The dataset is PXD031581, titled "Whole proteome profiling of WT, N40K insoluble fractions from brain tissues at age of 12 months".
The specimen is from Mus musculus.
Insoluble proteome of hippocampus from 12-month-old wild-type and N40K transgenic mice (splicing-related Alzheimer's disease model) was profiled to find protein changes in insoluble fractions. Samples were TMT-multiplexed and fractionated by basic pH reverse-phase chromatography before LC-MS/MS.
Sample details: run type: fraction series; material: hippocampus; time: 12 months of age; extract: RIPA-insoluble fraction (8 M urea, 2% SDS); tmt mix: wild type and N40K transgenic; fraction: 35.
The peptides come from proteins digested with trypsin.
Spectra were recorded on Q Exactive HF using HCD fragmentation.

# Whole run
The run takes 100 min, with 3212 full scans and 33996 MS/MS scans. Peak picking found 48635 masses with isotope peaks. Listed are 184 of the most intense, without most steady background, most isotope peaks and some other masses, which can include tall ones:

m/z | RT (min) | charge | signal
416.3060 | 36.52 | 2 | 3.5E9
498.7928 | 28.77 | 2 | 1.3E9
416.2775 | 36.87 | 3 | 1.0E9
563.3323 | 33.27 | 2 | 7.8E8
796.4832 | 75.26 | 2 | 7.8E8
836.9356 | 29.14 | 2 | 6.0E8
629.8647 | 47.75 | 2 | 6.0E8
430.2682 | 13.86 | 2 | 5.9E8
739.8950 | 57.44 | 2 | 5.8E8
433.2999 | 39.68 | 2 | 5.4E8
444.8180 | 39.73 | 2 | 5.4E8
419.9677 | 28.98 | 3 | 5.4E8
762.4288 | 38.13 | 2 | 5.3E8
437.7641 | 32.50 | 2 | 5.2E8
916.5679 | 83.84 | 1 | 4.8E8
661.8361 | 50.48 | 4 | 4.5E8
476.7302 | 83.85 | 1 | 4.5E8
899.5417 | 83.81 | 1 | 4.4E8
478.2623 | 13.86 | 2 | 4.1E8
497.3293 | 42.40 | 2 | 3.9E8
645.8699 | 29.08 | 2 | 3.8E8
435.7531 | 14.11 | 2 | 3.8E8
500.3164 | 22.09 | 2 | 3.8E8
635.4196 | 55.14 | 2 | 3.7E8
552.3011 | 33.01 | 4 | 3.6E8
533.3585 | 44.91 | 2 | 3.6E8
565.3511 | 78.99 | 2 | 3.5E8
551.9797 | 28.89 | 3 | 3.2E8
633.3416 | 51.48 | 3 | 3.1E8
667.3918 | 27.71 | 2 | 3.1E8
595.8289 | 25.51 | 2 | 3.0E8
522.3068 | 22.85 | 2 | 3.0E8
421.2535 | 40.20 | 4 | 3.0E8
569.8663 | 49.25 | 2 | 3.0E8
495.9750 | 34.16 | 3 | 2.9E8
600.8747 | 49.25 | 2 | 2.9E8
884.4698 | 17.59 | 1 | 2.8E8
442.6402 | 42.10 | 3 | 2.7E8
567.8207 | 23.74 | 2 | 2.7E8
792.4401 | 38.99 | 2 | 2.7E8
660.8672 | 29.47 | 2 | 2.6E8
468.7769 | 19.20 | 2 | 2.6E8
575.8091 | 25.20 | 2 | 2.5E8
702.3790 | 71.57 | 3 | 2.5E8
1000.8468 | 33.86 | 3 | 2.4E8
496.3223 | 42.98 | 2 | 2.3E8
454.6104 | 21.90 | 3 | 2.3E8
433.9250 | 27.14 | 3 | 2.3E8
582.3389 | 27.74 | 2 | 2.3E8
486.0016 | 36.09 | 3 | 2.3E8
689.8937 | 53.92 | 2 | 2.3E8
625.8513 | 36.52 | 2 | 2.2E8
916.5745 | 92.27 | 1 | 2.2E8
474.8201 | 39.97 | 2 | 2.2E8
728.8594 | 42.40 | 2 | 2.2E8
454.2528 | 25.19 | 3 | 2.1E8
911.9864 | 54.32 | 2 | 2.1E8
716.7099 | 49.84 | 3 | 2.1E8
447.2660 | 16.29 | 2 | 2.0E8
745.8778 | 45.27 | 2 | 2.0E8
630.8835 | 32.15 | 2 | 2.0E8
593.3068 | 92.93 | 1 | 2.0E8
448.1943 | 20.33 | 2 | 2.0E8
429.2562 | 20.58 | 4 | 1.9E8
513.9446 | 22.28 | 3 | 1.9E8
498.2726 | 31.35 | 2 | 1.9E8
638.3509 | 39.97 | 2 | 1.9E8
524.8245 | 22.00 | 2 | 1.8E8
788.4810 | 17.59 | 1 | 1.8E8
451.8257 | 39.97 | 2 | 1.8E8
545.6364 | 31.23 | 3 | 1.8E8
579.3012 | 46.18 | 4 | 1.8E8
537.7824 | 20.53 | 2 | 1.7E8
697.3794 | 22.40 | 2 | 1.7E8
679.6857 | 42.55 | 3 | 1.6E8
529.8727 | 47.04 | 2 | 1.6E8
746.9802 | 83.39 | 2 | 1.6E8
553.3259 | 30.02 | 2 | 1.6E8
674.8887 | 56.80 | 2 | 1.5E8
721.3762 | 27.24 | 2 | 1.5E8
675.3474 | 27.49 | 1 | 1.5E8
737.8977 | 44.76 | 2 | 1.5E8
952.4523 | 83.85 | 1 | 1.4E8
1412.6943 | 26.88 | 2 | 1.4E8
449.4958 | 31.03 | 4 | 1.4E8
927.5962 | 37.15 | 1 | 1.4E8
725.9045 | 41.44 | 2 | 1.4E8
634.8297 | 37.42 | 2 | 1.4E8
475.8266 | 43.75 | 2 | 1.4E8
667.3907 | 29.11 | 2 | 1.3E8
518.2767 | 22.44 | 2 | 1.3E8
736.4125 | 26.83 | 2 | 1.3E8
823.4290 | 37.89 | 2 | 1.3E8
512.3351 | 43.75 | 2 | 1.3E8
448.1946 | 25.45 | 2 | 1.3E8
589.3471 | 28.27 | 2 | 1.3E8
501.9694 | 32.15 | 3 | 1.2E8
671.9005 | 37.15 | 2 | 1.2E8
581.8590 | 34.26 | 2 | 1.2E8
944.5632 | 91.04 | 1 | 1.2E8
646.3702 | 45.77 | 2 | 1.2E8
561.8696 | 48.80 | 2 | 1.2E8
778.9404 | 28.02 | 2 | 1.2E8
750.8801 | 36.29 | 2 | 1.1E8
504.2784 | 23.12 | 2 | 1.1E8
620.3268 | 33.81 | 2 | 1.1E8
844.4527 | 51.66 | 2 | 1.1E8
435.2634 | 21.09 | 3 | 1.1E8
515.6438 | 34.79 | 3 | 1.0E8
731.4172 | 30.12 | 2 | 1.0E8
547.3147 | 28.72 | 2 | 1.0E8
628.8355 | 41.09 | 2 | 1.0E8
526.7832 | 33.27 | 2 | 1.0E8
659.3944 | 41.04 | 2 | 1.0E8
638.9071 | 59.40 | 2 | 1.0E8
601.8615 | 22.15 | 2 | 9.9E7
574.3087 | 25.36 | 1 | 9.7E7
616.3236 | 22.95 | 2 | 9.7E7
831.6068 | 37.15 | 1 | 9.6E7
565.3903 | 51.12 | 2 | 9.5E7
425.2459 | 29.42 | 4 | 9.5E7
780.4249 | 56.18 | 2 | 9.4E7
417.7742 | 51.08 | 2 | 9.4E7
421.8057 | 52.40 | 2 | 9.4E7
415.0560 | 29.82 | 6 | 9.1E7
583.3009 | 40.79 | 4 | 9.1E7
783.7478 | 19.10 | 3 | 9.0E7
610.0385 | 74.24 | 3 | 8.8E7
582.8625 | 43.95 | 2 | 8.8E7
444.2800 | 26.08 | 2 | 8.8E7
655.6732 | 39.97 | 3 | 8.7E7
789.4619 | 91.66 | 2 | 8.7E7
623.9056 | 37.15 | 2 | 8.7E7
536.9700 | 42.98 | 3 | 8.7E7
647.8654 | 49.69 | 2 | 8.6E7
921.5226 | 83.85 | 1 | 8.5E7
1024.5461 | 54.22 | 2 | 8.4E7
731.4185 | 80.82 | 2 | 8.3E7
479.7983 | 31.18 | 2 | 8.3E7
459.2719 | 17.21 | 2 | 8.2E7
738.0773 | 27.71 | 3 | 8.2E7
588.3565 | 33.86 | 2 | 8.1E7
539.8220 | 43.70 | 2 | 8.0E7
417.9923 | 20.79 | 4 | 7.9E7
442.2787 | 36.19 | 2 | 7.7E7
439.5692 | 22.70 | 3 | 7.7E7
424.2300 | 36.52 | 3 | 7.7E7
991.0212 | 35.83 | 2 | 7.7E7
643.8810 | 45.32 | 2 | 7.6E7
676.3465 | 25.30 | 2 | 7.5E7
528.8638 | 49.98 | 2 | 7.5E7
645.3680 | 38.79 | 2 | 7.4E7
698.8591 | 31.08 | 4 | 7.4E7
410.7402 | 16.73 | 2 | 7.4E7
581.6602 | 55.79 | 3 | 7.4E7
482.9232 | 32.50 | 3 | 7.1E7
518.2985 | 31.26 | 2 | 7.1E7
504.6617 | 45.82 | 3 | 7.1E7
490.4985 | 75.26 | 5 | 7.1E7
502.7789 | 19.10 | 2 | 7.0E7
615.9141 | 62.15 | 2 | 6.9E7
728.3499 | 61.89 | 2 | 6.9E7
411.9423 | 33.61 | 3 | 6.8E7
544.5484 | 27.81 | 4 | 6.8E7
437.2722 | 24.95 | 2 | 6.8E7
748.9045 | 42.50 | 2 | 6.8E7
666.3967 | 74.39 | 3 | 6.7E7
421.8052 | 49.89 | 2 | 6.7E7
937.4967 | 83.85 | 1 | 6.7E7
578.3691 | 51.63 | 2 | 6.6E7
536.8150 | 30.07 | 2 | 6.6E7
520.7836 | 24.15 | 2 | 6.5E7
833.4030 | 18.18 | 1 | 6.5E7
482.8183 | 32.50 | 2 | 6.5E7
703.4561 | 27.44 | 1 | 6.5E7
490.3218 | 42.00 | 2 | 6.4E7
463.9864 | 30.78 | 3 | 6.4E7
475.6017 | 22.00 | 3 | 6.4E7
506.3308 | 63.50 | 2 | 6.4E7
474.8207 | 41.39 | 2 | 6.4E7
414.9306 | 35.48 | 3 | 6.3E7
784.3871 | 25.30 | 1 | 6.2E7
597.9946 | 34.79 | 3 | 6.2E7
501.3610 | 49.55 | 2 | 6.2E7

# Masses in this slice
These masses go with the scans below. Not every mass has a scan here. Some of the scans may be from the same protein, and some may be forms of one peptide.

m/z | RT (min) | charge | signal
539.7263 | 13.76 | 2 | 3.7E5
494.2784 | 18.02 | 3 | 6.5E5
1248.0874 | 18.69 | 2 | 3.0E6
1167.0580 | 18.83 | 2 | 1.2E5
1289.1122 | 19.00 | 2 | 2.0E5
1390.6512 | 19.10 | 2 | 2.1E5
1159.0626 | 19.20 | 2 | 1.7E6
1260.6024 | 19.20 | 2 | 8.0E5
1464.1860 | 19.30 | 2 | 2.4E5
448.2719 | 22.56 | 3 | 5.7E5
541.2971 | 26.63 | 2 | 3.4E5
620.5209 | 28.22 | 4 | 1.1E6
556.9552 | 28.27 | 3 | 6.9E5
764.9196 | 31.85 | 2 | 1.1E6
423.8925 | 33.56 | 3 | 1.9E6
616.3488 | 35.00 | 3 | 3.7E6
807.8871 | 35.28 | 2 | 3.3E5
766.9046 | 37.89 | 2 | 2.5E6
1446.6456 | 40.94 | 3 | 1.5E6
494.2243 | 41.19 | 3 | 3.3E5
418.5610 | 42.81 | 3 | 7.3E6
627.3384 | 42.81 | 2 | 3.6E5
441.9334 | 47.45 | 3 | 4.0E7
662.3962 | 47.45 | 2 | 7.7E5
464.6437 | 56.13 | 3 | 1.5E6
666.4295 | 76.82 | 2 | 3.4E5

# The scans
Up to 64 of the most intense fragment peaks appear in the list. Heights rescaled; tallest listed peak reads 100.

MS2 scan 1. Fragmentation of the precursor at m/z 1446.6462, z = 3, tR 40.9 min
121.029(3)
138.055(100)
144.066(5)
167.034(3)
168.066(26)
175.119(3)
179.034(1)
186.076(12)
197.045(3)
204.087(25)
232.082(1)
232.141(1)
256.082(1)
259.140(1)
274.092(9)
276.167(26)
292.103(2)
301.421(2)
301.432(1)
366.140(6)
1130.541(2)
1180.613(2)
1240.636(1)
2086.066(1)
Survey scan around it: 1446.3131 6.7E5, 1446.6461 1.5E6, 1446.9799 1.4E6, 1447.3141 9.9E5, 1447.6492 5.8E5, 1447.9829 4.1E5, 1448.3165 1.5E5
Explained peaks: none
ID: no reliable match

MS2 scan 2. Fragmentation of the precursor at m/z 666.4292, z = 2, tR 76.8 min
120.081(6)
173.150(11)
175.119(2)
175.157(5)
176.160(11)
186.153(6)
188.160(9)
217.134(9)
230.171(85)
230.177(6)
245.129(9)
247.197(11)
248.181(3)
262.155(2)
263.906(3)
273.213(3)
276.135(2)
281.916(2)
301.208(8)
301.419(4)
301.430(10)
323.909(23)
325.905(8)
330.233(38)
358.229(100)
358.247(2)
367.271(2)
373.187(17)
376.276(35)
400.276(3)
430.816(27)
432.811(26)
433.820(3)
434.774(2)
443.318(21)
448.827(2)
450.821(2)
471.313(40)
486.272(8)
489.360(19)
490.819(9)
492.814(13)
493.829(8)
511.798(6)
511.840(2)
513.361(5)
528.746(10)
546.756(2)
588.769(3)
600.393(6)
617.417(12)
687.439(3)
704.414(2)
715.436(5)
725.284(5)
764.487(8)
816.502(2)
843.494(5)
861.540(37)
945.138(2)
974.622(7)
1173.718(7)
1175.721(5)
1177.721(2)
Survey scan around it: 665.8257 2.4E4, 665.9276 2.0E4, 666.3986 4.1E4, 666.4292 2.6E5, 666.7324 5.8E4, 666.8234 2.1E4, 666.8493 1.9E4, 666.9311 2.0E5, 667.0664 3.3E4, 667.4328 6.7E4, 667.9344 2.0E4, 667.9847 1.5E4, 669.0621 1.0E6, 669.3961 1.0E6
Explained peaks: 376.276 [y1], 489.360 [y2], 617.417 [y3], 764.487 [y4], 861.540 [y5], 974.622 [y6], 358.229 [b1], 471.313 [b2], 715.436 [b4], 843.494 [b5], 600.393 [y3-NH3], 330.233 [a1], 443.318 [a2], 687.439 [a4], 217.134 [internal PF-CO], 245.129 [internal PF], 276.135 [internal FQ], 373.187 [internal PFQ], 486.272 [internal LPFQ], 120.081 [immonium F], 230.171 [intact tag]
ID: [TMT6plex]-QLPFQLK[TMT6plex] (0.99)
From: Zinc finger ZZ-type and EF-hand domain-containing protein 1 (Zzef1, Q5SSH7)

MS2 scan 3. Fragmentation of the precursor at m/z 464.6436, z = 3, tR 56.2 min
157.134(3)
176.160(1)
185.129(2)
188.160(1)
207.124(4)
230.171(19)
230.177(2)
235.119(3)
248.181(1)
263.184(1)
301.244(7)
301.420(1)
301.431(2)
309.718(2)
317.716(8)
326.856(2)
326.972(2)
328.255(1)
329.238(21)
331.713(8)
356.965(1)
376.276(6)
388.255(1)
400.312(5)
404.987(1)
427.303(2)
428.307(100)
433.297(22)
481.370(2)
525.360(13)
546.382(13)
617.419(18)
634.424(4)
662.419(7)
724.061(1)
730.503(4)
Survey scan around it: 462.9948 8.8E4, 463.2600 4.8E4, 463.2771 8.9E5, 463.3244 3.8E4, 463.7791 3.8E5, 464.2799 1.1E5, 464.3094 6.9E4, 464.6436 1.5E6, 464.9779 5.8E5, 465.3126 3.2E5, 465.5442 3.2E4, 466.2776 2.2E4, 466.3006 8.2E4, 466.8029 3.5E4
Explained peaks: 376.276 [y1], 433.297 [y2], 546.382 [y3], 617.419 [y4], 730.503 [y5], 329.238 [b1], 428.307 [b2], 525.360 [b3], 662.419 [b4], 331.713 [b4++], 388.255 [b5++], 301.244 [a1], 400.312 [a2], 634.424 [a4], 157.134 [internal LA-CO], 185.129 [internal LA], 207.124 [internal PH-CO], 235.119 [internal PH], 230.171 [intact tag]
ID: [TMT6plex]-VVPHLALGK[TMT6plex] (0.99)
From: Zinc finger ZZ-type and EF-hand domain-containing protein 1 (Zzef1, Q5SSH7)

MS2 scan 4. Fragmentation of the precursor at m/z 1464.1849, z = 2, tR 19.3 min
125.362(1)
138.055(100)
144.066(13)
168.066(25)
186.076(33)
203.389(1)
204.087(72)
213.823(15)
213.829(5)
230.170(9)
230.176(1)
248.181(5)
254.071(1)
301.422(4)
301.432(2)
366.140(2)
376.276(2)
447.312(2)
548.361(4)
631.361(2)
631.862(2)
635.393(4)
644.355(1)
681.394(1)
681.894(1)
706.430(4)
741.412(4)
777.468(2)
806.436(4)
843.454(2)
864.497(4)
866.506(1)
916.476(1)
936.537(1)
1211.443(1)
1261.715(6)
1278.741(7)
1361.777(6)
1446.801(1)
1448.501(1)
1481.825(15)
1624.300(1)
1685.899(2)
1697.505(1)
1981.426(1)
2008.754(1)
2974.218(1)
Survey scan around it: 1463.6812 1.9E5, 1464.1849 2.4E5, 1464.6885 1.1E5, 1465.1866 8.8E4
Explained peaks: 376.276 [y1], 447.312 [y2], 548.361 [y3], 635.393 [y4], 706.430 [y5], 777.468 [y6], 864.497 [y7], 644.355 [b5], 138.055 [HexNAc fragment], 144.066 [HexNAc fragment], 168.066 [HexNAc-2H2O], 186.076 [HexNAc-H2O], 204.087 [HexNAc], 366.140 [HexHexNAc], 741.412 [Y1++], 1278.741 [Y0], 1481.825 [Y1], 230.170 [intact tag]
ID: [TMT6plex]-NASAASTAK[TMT6plex] with an N-glycan of about 1648 Da, composition not settled, taking the precursor as the M+1 isotope peak (0.90)
From: Laminin subunit beta-2 (Lamb2, Q61292)

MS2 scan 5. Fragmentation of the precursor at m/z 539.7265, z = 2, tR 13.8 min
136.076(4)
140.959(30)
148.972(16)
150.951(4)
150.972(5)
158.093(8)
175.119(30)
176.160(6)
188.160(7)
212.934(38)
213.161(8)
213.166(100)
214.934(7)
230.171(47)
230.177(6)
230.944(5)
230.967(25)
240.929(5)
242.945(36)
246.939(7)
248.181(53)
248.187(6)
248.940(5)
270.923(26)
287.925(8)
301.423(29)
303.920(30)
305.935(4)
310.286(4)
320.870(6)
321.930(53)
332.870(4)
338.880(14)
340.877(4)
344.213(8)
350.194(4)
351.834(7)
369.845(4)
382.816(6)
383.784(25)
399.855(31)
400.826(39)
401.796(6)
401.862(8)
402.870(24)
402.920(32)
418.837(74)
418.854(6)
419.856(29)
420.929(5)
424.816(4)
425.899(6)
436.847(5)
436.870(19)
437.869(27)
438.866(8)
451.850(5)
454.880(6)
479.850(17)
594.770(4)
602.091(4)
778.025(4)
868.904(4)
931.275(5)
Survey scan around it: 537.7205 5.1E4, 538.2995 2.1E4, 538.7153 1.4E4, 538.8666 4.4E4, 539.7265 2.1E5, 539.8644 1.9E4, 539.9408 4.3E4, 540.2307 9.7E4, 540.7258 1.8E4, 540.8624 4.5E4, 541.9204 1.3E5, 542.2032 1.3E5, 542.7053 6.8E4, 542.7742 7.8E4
Explained peaks: none
ID: no reliable match

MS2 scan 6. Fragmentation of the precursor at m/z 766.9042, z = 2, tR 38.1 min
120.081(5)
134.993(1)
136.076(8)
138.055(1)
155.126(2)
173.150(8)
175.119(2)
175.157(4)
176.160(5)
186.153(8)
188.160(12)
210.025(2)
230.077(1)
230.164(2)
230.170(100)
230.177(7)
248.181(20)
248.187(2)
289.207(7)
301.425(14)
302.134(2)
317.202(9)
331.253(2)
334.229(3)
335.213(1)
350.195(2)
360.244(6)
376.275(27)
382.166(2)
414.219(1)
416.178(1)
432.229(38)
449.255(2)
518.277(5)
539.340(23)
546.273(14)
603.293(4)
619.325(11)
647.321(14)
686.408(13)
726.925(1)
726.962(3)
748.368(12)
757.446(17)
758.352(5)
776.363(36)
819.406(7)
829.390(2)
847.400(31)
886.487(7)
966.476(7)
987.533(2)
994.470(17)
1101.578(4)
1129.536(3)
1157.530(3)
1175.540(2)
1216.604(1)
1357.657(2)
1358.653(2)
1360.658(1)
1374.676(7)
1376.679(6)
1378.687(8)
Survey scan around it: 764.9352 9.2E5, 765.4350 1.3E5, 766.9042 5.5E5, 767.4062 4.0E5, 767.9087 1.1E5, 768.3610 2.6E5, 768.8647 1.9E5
Explained peaks: 376.275 [y1], 539.340 [y2], 686.408 [y3], 757.446 [y4], 886.487 [y5], 987.533 [y6], 1101.578 [y7], 1216.604 [y8], 317.202 [b1], 432.229 [b2], 546.273 [b3], 647.321 [b4], 776.363 [b5], 847.400 [b6], 994.470 [b7], 1157.530 [b8], 414.219 [b2-H2O], 758.352 [b5-H2O], 829.390 [b6-H2O], 289.207 [a1], 518.277 [a3], 619.325 [a4], 748.368 [a5], 819.406 [a6], 966.476 [a7], 1129.536 [a8], 230.077 [internal DN], 302.134 [internal TEA], 416.178 [internal NTEA], 120.081 [immonium F], 136.076 [immonium Y], 230.170 [intact tag]
ID: [TMT6plex]-SDNTEAFYK[TMT6plex] (0.99)
From: DnaJ homolog subfamily C member 3 (Dnajc3, Q91YW3)

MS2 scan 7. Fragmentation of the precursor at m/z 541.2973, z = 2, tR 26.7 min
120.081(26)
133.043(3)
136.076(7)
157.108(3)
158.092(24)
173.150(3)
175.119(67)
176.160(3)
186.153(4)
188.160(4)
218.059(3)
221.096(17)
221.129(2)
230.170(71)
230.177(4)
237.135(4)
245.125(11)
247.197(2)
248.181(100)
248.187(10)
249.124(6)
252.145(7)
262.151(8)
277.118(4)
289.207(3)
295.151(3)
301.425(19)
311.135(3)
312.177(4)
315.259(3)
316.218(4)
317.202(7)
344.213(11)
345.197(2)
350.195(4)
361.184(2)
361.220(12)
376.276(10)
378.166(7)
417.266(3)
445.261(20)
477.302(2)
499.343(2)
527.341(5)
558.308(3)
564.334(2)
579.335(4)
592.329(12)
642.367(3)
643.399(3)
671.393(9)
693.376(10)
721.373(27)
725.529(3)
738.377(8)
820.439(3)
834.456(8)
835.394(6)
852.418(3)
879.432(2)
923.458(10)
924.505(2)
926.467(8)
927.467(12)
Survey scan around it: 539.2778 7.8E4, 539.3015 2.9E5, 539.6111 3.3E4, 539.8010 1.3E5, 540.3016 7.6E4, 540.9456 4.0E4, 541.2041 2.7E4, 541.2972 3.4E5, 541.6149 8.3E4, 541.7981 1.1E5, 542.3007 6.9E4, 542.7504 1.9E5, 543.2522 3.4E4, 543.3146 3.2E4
Explained peaks: 175.119 [y1], 262.151 [y2], 361.220 [y3], 738.377 [y6], 344.213 [b1], 445.261 [b2], 592.329 [b3], 721.373 [b4], 820.439 [b5], 157.108 [y1-H2O], 158.092 [y1-NH3], 245.125 [y2-NH3], 361.184 [y6-NH3++], 316.218 [a1], 417.266 [a2], 564.334 [a3], 693.376 [a4], 378.166 [internal TFE], 120.081 [immonium F], 230.170 [intact tag]
ID: [TMT6plex]-NTFEVSR (0.98)
From: TBC1 domain family member 12 (Tbc1d12, Q6A039)

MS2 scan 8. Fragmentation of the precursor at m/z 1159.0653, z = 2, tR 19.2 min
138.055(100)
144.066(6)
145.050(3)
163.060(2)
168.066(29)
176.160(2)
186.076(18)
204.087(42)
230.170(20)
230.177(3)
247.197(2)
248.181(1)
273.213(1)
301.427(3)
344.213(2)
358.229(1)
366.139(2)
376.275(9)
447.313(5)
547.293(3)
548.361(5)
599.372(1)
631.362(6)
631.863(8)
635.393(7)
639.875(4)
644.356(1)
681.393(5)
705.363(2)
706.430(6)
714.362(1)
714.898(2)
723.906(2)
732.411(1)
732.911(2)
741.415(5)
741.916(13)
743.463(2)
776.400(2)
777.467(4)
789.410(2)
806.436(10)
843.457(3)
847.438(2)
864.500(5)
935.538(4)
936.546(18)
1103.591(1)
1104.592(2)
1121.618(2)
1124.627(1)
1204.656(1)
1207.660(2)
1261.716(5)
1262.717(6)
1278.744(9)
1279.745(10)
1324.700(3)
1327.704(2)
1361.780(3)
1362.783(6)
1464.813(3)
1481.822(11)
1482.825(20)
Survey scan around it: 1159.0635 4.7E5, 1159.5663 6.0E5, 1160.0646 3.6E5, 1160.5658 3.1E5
Explained peaks: 376.275 [y1], 447.313 [y2], 548.361 [y3], 635.393 [y4], 706.430 [y5], 777.467 [y6], 864.500 [y7], 935.538 [y8], 344.213 [b1], 644.356 [b5], 714.362 [b6-NH3], 138.055 [HexNAc fragment], 144.066 [HexNAc fragment], 168.066 [HexNAc-2H2O], 186.076 [HexNAc-H2O], 204.087 [HexNAc], 366.139 [HexHexNAc], 639.875 [Y0++], 741.415 [Y1++], 1278.744 [Y0], 1481.822 [Y1], 230.170 [intact tag], 1279.745 [Y0 M+1]
ID: [TMT6plex]-NASAASTAK[TMT6plex] plus an N-glycan near 1038 Da; its composition is open (0.90)
From: Laminin subunit beta-2 (Lamb2, Q61292)

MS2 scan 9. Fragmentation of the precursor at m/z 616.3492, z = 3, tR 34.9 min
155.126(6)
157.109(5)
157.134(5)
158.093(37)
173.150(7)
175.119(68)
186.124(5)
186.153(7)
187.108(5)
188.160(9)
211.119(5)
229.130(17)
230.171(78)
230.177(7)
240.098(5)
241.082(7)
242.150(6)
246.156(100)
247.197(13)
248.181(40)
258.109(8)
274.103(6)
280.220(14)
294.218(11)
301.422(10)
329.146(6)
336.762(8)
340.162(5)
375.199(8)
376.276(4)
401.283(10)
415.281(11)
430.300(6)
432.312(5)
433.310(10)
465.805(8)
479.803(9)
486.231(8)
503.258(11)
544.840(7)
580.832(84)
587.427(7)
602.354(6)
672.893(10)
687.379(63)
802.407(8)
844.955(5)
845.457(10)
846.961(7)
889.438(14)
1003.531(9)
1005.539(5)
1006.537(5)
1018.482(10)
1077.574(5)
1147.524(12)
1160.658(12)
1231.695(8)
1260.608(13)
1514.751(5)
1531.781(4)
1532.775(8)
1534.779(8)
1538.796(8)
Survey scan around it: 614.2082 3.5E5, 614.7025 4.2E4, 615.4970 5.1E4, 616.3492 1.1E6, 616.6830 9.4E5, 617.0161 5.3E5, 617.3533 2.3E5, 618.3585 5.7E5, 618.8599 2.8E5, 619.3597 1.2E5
Explained peaks: 175.119 [y1], 246.156 [y2], 375.199 [y3], 503.258 [y4], 687.379 [y6], 802.407 [y7], 889.438 [y8], 1018.482 [y9], 1147.524 [y10], 1260.608 [y11], 587.427 [b1], 294.218 [b1++], 415.281 [b3++], 479.803 [b4++], 1160.658 [b6], 580.832 [b6++], 1231.695 [b7], 672.893 [b8++], 157.109 [y1-H2O], 158.093 [y1-NH3], 229.130 [y2-NH3], 486.231 [y4-NH3], 240.098 [internal QE-H2O], 242.150 [internal LQ], 258.109 [internal QE], 274.103 [internal SDA], 329.146 [internal QEA], 230.171 [intact tag]
ID: [TMT6plex]-K[TMT6plex]LEESDALQEAR (0.99)
From: Mitochondrial import inner membrane translocase subunit TIM44 (Timm44, O35857)

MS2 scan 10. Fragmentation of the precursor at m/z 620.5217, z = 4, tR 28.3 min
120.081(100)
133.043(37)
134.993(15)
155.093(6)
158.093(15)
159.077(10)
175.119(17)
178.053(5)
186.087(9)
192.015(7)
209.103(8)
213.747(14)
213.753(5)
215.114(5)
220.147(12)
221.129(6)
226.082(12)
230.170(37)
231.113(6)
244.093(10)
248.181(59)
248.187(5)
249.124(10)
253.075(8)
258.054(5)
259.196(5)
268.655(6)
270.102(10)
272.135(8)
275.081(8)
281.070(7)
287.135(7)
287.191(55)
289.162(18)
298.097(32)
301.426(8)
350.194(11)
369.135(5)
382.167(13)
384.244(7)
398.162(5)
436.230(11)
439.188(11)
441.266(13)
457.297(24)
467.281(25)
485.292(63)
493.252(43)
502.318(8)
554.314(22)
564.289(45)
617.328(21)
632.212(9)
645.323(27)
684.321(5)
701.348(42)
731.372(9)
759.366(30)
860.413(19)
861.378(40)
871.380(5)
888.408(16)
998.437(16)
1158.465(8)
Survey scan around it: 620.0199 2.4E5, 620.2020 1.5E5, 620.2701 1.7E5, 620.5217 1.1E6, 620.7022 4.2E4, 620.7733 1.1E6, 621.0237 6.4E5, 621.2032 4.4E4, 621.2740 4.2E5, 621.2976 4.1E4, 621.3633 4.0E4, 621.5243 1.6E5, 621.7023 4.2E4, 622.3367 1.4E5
Explained peaks: 175.119 [y1], 289.162 [y3], 436.230 [y4], 493.252 [y5], 564.289 [y6], 701.348 [y7], 861.378 [y8], 998.437 [y9], 1158.465 [y10], 287.191 [b1], 384.244 [b2], 485.292 [b3], 645.323 [b4], 759.366 [b5], 888.408 [b6], 158.093 [y1-NH3], 215.114 [y2-NH3], 272.135 [y3-NH3], 684.321 [y7-NH3], 467.281 [b3-H2O], 871.380 [b6-NH3], 259.196 [a1], 457.297 [a3], 617.328 [a4], 731.372 [a5], 860.413 [a6], 159.077 [internal TG], 186.087 [internal GQ], 209.103 [internal HA], 221.129 [internal FT-CO], 226.082 [internal NE-H2O], 231.113 [internal FT-H2O], 244.093 [internal NE], 249.124 [internal FT], 270.102 [internal C[Carbamidomethyl]H-CO], 275.081 [internal C[Carbamidomethyl]N], 287.135 [internal TGQ], 298.097 [internal C[Carbamidomethyl]H], 369.135 [internal C[Carbamidomethyl]HA], 120.081 [immonium F], 133.043 [immonium C(cam)], 230.170 [intact tag]
ID: [TMT6plex]-GPTC[Carbamidomethyl]NEFTGQC[Carbamidomethyl]HC[Carbamidomethyl]HAGFGGR (0.99)
From: Laminin subunit beta-2 (Lamb2, Q61292)

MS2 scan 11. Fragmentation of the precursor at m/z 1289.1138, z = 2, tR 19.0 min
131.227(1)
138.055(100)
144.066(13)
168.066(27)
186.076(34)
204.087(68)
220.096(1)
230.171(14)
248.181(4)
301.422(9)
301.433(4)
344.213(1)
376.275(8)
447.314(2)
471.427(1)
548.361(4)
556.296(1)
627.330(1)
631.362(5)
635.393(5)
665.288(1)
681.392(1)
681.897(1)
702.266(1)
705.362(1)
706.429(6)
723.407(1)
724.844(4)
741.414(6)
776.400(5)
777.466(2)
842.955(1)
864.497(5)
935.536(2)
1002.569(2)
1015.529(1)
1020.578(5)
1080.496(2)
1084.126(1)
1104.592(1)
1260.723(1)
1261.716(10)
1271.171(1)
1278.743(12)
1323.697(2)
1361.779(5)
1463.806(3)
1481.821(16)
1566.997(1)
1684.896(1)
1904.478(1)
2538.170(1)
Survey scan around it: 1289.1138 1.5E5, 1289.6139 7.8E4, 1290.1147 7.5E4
Explained peaks: 376.275 [y1], 447.314 [y2], 548.361 [y3], 635.393 [y4], 706.429 [y5], 777.466 [y6], 864.497 [y7], 935.536 [y8], 344.213 [b1], 556.296 [b4-NH3], 627.330 [b5-NH3], 138.055 [HexNAc fragment], 144.066 [HexNAc fragment], 168.066 [HexNAc-2H2O], 186.076 [HexNAc-H2O], 204.087 [HexNAc], 741.414 [Y1++], 842.955 [Y2++], 1278.743 [Y0], 1481.821 [Y1], 1684.896 [Y2], 230.171 [intact tag]
ID: [TMT6plex]-N[Glycan:HexNAc4Hex3]ASAASTAK[TMT6plex] (0.90)
From: Laminin subunit beta-2 (Lamb2, Q61292)

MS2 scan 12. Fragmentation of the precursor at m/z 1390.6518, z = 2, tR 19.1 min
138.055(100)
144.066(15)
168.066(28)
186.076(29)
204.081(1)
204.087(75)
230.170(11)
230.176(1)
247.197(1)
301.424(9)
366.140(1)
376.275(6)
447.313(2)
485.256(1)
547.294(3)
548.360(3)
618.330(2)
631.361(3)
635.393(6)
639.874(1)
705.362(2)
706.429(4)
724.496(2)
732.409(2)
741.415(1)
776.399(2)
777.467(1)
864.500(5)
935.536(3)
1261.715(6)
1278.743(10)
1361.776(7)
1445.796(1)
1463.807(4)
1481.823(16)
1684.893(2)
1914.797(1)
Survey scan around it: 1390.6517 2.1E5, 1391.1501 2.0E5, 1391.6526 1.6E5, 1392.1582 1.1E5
Explained peaks: 376.275 [y1], 447.313 [y2], 548.360 [y3], 635.393 [y4], 706.429 [y5], 777.467 [y6], 864.500 [y7], 935.536 [y8], 485.256 [b3-NH3], 138.055 [HexNAc fragment], 144.066 [HexNAc fragment], 168.066 [HexNAc-2H2O], 186.076 [HexNAc-H2O], 204.087 [HexNAc], 366.140 [HexHexNAc], 639.874 [Y0++], 741.415 [Y1++], 1278.743 [Y0], 1481.823 [Y1], 1684.893 [Y2], 230.170 [intact tag]
ID: [TMT6plex]-N[Glycan:HexNAc5Hex3]ASAASTAK[TMT6plex] (0.90)
From: Laminin subunit beta-2 (Lamb2, Q61292)

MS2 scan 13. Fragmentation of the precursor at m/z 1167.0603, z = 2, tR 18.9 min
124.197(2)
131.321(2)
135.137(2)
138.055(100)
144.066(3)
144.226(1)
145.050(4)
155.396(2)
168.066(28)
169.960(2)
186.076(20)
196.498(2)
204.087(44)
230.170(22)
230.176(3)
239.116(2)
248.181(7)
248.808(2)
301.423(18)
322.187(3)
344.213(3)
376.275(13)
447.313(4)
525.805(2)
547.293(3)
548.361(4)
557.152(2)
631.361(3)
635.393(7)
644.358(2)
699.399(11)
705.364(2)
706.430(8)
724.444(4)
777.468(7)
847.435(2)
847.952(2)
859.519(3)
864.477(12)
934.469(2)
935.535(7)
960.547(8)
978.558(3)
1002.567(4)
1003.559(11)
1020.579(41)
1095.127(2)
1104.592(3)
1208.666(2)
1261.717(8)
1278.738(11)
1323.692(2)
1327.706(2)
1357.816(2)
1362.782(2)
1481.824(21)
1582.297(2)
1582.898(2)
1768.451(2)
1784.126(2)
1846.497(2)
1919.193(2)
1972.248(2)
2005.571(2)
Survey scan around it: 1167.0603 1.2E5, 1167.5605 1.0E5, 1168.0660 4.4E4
Explained peaks: 376.275 [y1], 447.313 [y2], 548.361 [y3], 635.393 [y4], 706.430 [y5], 777.468 [y6], 935.535 [y8], 344.213 [b1], 644.358 [b5], 138.055 [HexNAc fragment], 144.066 [HexNAc fragment], 168.066 [HexNAc-2H2O], 186.076 [HexNAc-H2O], 204.087 [HexNAc], 1278.738 [Y0], 1481.824 [Y1], 230.170 [intact tag]
ID: [TMT6plex]-N[Glycan:HexNAc2Hex4]ASAASTAK[TMT6plex] (0.90)
From: Laminin subunit beta-2 (Lamb2, Q61292)

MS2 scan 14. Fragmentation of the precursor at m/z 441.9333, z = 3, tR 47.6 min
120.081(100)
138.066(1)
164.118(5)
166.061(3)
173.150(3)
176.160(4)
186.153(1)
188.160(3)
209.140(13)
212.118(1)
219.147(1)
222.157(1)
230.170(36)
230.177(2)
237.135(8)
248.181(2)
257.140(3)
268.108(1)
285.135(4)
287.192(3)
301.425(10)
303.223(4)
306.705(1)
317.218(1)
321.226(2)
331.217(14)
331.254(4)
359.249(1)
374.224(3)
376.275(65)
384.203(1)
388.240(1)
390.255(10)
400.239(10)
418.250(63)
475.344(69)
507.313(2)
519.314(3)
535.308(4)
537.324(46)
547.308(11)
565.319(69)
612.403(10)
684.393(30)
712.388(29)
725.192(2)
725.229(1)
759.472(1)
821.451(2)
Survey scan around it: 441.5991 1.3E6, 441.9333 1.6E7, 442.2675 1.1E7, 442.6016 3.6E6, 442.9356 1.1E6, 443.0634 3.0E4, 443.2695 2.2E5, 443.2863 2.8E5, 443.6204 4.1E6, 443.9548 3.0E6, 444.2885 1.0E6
Explained peaks: 376.275 [y1], 475.344 [y2], 612.403 [y3], 306.705 [y3++], 759.472 [y4], 331.217 [b1], 418.250 [b2], 565.319 [b3], 712.388 [b4], 359.249 [y1-NH3], 400.239 [b2-H2O], 547.308 [b3-H2O], 303.223 [a1], 390.255 [a2], 537.324 [a3], 684.393 [a4], 209.140 [internal HV-CO], 237.135 [internal HV], 257.140 [internal FH-CO], 285.135 [internal FH], 384.203 [internal FHV], 120.081 [immonium F], 230.170 [intact tag]
ID: [TMT6plex]-TSFFHVK[TMT6plex] (0.99)
From: AP-2 complex subunit mu (Ap2m1, P84091)

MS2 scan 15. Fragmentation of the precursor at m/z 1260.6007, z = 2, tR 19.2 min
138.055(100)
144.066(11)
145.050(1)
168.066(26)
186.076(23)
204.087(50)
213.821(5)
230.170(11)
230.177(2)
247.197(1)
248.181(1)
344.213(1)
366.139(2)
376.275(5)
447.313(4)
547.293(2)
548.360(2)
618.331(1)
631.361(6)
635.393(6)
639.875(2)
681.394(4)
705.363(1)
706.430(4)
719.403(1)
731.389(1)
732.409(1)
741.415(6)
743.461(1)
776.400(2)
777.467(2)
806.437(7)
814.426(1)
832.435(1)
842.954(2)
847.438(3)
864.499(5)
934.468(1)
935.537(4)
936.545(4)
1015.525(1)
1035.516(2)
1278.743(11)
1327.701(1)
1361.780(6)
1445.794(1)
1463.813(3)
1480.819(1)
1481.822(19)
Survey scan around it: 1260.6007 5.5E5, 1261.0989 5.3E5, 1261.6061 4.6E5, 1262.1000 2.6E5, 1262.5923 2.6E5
Explained peaks: 376.275 [y1], 447.313 [y2], 548.360 [y3], 635.393 [y4], 706.430 [y5], 777.467 [y6], 864.499 [y7], 935.537 [y8], 344.213 [b1], 731.389 [b6], 832.435 [b7], 814.426 [b7-H2O], 138.055 [HexNAc fragment], 144.066 [HexNAc fragment], 168.066 [HexNAc-2H2O], 186.076 [HexNAc-H2O], 204.087 [HexNAc], 366.139 [HexHexNAc], 639.875 [Y0++], 741.415 [Y1++], 842.954 [Y2++], 1278.743 [Y0], 1481.822 [Y1], 230.170 [intact tag], 936.545 [y8 M+1]
ID: [TMT6plex]-NASAASTAK[TMT6plex] with an N-glycan of about 1241 Da, composition not settled (0.90)
From: Laminin subunit beta-2 (Lamb2, Q61292)

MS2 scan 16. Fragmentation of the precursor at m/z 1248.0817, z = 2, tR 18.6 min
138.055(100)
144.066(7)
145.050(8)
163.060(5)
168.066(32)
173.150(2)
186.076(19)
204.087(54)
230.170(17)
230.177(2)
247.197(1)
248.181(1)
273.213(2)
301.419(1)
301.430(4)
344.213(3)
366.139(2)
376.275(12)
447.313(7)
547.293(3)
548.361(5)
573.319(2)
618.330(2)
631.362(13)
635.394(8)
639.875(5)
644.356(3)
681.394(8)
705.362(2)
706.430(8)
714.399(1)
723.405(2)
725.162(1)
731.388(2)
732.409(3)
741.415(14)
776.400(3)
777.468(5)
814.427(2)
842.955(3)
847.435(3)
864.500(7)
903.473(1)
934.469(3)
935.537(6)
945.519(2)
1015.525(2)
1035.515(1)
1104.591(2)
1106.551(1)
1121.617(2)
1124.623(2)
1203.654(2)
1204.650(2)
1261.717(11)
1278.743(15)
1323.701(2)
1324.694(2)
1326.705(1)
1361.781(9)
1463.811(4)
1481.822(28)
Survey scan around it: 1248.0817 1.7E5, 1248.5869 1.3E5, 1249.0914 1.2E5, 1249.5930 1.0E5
Explained peaks: 376.275 [y1], 447.313 [y2], 548.361 [y3], 635.394 [y4], 706.430 [y5], 777.468 [y6], 864.500 [y7], 935.537 [y8], 344.213 [b1], 573.319 [b4], 644.356 [b5], 731.388 [b6], 903.473 [b8], 814.427 [b7-H2O], 138.055 [HexNAc fragment], 144.066 [HexNAc fragment], 168.066 [HexNAc-2H2O], 186.076 [HexNAc-H2O], 204.087 [HexNAc], 366.139 [HexHexNAc], 639.875 [Y0++], 741.415 [Y1++], 842.955 [Y2++], 1278.743 [Y0], 1481.822 [Y1], 230.170 [intact tag]
ID: [TMT6plex]-N[Glycan:HexNAc2Hex5]ASAASTAK[TMT6plex] (0.90)
From: Laminin subunit beta-2 (Lamb2, Q61292)

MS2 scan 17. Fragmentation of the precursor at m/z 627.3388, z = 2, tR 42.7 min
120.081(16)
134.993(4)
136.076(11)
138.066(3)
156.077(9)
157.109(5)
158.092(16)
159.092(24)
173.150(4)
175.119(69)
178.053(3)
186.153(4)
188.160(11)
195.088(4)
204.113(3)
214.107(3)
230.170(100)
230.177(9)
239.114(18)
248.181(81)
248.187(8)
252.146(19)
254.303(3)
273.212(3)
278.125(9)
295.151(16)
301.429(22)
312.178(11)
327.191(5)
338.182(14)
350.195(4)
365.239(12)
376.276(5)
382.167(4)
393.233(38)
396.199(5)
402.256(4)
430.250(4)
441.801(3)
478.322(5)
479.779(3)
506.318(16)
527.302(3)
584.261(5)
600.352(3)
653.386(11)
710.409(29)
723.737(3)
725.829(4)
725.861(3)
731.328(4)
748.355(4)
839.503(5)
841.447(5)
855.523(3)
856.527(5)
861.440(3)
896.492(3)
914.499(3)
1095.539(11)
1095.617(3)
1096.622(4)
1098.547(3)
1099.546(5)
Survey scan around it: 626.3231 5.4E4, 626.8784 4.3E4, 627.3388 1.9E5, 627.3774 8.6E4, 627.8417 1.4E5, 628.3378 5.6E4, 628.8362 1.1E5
Explained peaks: 175.119 [y1], 312.178 [y2], 748.355 [y6], 861.440 [y7], 393.233 [b1], 506.318 [b2], 653.386 [b3], 710.409 [b4], 841.447 [b5], 157.109 [y1-H2O], 158.092 [y1-NH3], 295.151 [y2-NH3], 396.199 [y3-NH3], 584.261 [y5-NH3], 731.328 [y6-NH3], 365.239 [a1], 478.322 [a2], 120.081 [immonium F], 136.076 [immonium Y], 230.170 [intact tag]
ID: [TMT6plex]-YIFGMTHR (0.99)
From: NADH dehydrogenase [ubiquinone] 1 alpha subcomplex subunit 9, mitochondrial (Ndufa9, Q9DC69)

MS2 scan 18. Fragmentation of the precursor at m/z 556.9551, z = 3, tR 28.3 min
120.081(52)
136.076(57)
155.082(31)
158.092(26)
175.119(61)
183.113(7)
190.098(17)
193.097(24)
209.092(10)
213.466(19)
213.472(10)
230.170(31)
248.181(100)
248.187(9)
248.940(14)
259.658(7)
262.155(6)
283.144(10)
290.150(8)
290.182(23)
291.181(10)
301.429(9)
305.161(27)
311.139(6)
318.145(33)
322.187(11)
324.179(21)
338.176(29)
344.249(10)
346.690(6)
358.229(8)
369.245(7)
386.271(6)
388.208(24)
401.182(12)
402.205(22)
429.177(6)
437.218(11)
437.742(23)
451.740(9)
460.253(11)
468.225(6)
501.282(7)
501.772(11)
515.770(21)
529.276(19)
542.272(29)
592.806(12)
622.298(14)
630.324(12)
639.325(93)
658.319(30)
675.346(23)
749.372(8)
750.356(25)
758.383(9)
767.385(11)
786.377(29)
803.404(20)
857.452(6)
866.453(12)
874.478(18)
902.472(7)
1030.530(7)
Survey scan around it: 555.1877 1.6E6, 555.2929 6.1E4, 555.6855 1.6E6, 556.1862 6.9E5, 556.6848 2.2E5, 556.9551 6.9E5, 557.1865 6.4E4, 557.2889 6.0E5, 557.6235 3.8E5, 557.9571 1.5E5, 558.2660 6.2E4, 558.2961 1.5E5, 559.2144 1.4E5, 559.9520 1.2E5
Explained peaks: 175.119 [y1], 322.187 [y2], 542.272 [y4], 639.325 [y5], 767.385 [y6], 866.453 [y7], 386.271 [b1], 675.346 [b3], 338.176 [b3++], 803.404 [b4], 402.205 [b4++], 902.472 [b5], 451.740 [b5++], 1030.530 [b6], 515.770 [b6++], 592.806 [b8++], 158.092 [y1-NH3], 305.161 [y2-NH3], 468.225 [y3-NH3], 622.298 [y5-NH3], 750.356 [y6-NH3], 529.276 [b2-NH3], 658.319 [b3-NH3], 786.377 [b4-NH3], 874.478 [a5], 155.082 [internal PG], 283.144 [internal YF-CO], 311.139 [internal YF], 318.145 [internal PGY], 120.081 [immonium F], 136.076 [immonium Y], 230.170 [intact tag]
ID: [TMT6plex]-RC[Carbamidomethyl]EQVQPGYFR (0.99)
From: Laminin subunit beta-2 (Lamb2, Q61292)

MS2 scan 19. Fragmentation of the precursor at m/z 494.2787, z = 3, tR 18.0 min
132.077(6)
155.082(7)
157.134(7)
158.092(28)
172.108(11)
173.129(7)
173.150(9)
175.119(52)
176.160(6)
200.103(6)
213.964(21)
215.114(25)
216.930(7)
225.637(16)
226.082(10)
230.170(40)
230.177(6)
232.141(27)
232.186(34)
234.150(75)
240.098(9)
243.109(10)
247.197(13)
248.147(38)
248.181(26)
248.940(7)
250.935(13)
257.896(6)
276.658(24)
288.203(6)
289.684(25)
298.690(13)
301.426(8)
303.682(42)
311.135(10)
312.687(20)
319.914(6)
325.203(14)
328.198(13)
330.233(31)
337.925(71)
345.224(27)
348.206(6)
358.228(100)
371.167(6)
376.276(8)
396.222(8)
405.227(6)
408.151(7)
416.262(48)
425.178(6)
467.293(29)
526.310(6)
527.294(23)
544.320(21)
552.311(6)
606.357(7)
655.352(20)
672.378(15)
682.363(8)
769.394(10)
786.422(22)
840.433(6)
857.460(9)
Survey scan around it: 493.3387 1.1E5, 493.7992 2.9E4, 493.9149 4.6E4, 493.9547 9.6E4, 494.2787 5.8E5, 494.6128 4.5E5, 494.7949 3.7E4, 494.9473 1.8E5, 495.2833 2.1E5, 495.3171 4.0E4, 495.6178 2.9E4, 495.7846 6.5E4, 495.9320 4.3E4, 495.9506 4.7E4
Explained peaks: 175.119 [y1], 232.141 [y2], 345.224 [y3], 416.262 [y4], 544.320 [y5], 672.378 [y6], 786.422 [y7], 857.460 [y8], 358.228 [b1], 312.687 [b3++], 348.206 [b4++], 405.227 [b5++], 158.092 [y1-NH3], 215.114 [y2-NH3], 328.198 [y3-NH3], 527.294 [y5-NH3], 655.352 [y6-NH3], 769.394 [y7-NH3], 840.433 [y8-NH3], 606.357 [b3-H2O], 303.682 [b3-H2O++], 396.222 [b5-H2O++], 330.233 [a1], 172.108 [internal QA-CO], 200.103 [internal QA], 243.109 [internal NQ], 371.167 [internal NQQ], 230.170 [intact tag]
ID: [TMT6plex]-QH[Oxidation]LANQQALGR (0.60) or another sequence or form (0.40)
From: Laminin subunit beta-2 (Lamb2, Q61292), if the peptide is right

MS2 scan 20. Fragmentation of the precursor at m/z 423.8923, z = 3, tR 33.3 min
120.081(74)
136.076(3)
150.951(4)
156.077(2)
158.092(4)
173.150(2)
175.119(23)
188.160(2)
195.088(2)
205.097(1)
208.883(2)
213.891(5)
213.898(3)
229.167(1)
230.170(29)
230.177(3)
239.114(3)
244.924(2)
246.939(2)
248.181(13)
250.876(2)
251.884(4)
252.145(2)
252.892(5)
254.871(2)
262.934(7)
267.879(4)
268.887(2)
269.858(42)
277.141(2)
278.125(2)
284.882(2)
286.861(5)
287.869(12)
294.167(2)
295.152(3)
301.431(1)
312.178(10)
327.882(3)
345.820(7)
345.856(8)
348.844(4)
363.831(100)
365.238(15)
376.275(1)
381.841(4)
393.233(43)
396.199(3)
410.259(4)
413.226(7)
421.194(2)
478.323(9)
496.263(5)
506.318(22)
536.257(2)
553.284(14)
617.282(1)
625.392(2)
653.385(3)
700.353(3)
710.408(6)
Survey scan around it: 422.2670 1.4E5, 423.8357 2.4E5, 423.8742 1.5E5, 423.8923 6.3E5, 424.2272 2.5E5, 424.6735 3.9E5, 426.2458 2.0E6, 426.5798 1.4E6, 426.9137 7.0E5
Against scan 17, the neutral mass is about 15.99 Da heavier. Shared peaks include scan 17's b1, b2, b3, b4, y1 and y2.
Explained peaks: 175.119 [y1], 312.178 [y2], 413.226 [y3], 617.282 [y5], 393.233 [b1], 506.318 [b2], 653.385 [b3], 710.408 [b4], 158.092 [y1-NH3], 294.167 [y2-H2O], 295.152 [y2-NH3], 396.199 [y3-NH3], 496.263 [y4-CH4SO], 553.284 [y5-CH4SO], 700.353 [y6-CH4SO], 365.238 [a1], 478.323 [a2], 625.392 [a3], 205.097 [internal FG], 239.114 [internal TH], 120.081 [immonium F], 136.076 [immonium Y], 230.170 [intact tag]
ID: [TMT6plex]-YIFGM[Oxidation]THR (0.99)
From: NADH dehydrogenase [ubiquinone] 1 alpha subcomplex subunit 9, mitochondrial (Ndufa9, Q9DC69)

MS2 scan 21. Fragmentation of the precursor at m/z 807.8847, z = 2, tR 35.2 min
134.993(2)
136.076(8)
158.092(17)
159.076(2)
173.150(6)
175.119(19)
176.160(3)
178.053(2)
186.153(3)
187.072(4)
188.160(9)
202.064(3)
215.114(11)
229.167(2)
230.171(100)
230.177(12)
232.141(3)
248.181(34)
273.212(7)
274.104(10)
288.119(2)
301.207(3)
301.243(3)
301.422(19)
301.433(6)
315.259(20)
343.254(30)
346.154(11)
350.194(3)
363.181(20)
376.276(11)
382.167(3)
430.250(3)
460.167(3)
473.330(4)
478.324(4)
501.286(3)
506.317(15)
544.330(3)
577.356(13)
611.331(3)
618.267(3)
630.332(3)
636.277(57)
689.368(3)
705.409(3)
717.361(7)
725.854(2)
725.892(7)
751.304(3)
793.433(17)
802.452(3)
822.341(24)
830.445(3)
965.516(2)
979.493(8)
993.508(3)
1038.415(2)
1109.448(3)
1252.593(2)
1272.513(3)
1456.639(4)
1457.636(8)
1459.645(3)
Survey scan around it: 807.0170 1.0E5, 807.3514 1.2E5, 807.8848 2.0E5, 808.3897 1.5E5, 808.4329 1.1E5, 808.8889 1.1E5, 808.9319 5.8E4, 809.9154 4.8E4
Explained peaks: 175.119 [y1], 232.141 [y2], 363.181 [y3], 636.277 [y6], 751.304 [y7], 822.341 [y8], 1038.415 [y10], 1109.448 [y11], 1272.513 [y12], 343.254 [b1], 506.317 [b2], 577.356 [b3], 793.433 [b5], 979.493 [b7], 1252.593 [b10], 158.092 [y1-NH3], 215.114 [y2-NH3], 346.154 [y3-NH3], 618.267 [y6-H2O], 315.259 [a1], 478.324 [a2], 159.076 [internal DA-CO], 187.072 [internal DA], 274.104 [internal ADS], 288.119 [internal ATD], 136.076 [immonium Y], 230.171 [intact tag]
ID: [TMT6plex]-LYATDADSGEMGR (0.99)
From: Protocadherin-20 (Pcdh20, Q8BIZ0)

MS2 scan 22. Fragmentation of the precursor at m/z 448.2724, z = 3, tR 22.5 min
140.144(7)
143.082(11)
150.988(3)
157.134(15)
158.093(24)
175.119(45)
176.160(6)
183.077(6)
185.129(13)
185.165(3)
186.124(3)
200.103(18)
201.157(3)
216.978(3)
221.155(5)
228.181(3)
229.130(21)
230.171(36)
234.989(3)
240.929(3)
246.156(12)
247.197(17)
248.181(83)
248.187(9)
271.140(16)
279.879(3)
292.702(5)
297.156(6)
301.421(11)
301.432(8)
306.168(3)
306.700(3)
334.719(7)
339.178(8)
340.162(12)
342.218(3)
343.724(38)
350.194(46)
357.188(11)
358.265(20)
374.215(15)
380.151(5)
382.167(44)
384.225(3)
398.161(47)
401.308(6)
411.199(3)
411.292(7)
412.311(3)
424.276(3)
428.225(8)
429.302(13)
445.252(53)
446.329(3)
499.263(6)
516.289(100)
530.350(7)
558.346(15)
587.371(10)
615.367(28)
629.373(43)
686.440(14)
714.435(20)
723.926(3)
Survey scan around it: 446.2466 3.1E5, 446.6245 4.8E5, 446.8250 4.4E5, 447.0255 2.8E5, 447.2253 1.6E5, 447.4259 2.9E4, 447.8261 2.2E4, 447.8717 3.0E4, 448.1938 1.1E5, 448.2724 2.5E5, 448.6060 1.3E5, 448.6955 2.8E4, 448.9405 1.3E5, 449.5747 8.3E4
Explained peaks: 175.119 [y1], 246.156 [y2], 374.215 [y3], 445.252 [y4], 516.289 [y5], 629.373 [y6], 429.302 [b2], 558.346 [b3], 615.367 [b4], 714.435 [b5], 158.093 [y1-NH3], 229.130 [y2-NH3], 357.188 [y3-NH3], 428.225 [y4-NH3], 499.263 [y5-NH3], 411.292 [b2-H2O], 401.308 [a2], 530.350 [a3], 587.371 [a4], 686.440 [a5], 143.082 [internal AA], 157.134 [internal LA-CO], 185.129 [internal LA], 200.103 [internal AQ], 271.140 [internal AAQ], 384.225 [internal LAAQ], 230.171 [intact tag]
ID: K[TMT6plex]AEGVLAAQAR (0.70) or [TMT6plex]-KAEGVLAAQAR (0.30)
From: Laminin subunit beta-2 (Lamb2, Q61292)

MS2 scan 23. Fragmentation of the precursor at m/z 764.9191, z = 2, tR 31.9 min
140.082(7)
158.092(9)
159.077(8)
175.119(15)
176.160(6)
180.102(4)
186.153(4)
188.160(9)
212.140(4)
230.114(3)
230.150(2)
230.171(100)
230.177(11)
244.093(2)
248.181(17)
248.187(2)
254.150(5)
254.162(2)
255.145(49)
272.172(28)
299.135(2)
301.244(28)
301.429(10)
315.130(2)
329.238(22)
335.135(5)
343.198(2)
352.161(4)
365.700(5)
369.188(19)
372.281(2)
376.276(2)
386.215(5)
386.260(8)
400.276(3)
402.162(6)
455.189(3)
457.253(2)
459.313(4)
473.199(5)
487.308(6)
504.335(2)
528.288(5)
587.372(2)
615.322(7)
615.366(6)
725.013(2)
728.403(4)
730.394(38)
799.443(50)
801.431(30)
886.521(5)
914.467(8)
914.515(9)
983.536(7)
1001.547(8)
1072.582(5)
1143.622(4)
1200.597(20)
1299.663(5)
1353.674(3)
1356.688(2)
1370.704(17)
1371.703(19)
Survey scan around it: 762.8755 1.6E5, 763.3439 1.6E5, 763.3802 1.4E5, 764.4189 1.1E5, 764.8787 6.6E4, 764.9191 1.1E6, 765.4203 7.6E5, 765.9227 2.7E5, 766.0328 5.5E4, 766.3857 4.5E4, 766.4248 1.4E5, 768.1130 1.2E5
Explained peaks: 175.119 [y1], 457.253 [y4], 528.288 [y5], 615.322 [y6], 487.308 [b3], 914.515 [b7], 1001.547 [b8], 1072.582 [b9], 158.092 [y1-NH3], 983.536 [b8-H2O], 459.313 [a3], 886.521 [a7], 230.171 [intact tag]
ID: [TMT6plex]-ISGGELQSAQPGR (0.40) or [TMT6plex]-ISGGEQLSAQPGR (0.20) or [TMT6plex]-VRGAWSWAPGGR (0.05) or [TMT6plex]-ISGGELQSAQGPR (0.05) or another sequence or form (0.30)
From: Uncharacterized protein (Q8BRQ4), if the peptide is right

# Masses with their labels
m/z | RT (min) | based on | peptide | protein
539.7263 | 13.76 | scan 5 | unlabelled | -
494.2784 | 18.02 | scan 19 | [TMT6plex]-QH[Oxidation]LANQQALGR (uncertain) | Lamb2, if the peptide is right
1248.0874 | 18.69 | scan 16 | [TMT6plex]-N[Glycan:HexNAc2Hex5]ASAASTAK[TMT6plex] | Lamb2
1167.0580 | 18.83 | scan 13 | [TMT6plex]-N[Glycan:HexNAc2Hex4]ASAASTAK[TMT6plex] | Lamb2
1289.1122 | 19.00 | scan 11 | [TMT6plex]-N[Glycan:HexNAc4Hex3]ASAASTAK[TMT6plex] | Lamb2
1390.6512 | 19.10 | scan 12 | [TMT6plex]-N[Glycan:HexNAc5Hex3]ASAASTAK[TMT6plex] | Lamb2
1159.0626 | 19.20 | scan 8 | [TMT6plex]-NASAASTAK[TMT6plex] with an N-glycan of about 1038 Da, composition not settled | Lamb2
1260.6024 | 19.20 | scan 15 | [TMT6plex]-NASAASTAK[TMT6plex], glycosylated (about 1241 Da of glycan, composition uncertain) | Lamb2
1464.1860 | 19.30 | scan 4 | [TMT6plex]-NASAASTAK[TMT6plex] with an N-glycan of about 1648 Da, composition not settled, taking the precursor as the M+1 isotope peak | Lamb2
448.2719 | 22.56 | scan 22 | K[TMT6plex]AEGVLAAQAR (site uncertain) | Lamb2
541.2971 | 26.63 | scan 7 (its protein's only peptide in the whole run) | [TMT6plex]-NTFEVSR | Tbc1d12 (rests on one peptide)
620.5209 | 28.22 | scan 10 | [TMT6plex]-GPTC[Carbamidomethyl]NEFTGQC[Carbamidomethyl]HC[Carbamidomethyl]HAGFGGR | Lamb2
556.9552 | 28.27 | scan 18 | [TMT6plex]-RC[Carbamidomethyl]EQVQPGYFR | Lamb2
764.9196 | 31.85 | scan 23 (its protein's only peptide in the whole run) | [TMT6plex]-ISGGELQSAQPGR (only a guess) | Uncharacterized protein (Q8BRQ4), if the peptide is right (rests on one peptide)
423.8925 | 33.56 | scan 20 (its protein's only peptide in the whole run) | [TMT6plex]-YIFGM[Oxidation]THR | Ndufa9 (rests on one peptide)
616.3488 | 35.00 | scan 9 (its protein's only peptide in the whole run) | [TMT6plex]-K[TMT6plex]LEESDALQEAR | Timm44 (rests on one peptide)
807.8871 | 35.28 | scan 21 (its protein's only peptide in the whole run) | [TMT6plex]-LYATDADSGEMGR | Pcdh20 (rests on one peptide)
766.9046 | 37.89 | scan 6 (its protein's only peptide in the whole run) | [TMT6plex]-SDNTEAFYK[TMT6plex] | Dnajc3 (rests on one peptide)
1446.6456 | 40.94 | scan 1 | unlabelled | -
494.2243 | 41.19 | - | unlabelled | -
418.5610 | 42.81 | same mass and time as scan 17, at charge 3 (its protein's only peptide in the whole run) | [TMT6plex]-YIFGMTHR | Ndufa9 (rests on one peptide)
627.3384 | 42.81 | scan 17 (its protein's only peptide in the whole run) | [TMT6plex]-YIFGMTHR | Ndufa9 (rests on one peptide)
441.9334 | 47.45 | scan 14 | [TMT6plex]-TSFFHVK[TMT6plex] | Ap2m1
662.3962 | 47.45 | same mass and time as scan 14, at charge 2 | [TMT6plex]-TSFFHVK[TMT6plex] | Ap2m1
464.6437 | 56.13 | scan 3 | [TMT6plex]-VVPHLALGK[TMT6plex] | Zzef1
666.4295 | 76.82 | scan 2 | [TMT6plex]-QLPFQLK[TMT6plex] | Zzef1

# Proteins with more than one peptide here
- Scans 2 and 3: 2 peptides of Zinc finger ZZ-type and EF-hand domain-containing protein 1 (Zzef1, Q5SSH7). These scans cover residues 2195-2201 and 2781-2789 of its 2924 residues.
- Scans 4, 8, 10, 11, 12, 13, 15, 16, 18 and 22: 4 peptides of Laminin subunit beta-2 (Lamb2, Q61292). These scans cover residues 554-564, 1105-1124, 1250-1258 and 1721-1731 of its 1799 residues. Scan 19 may belong here too.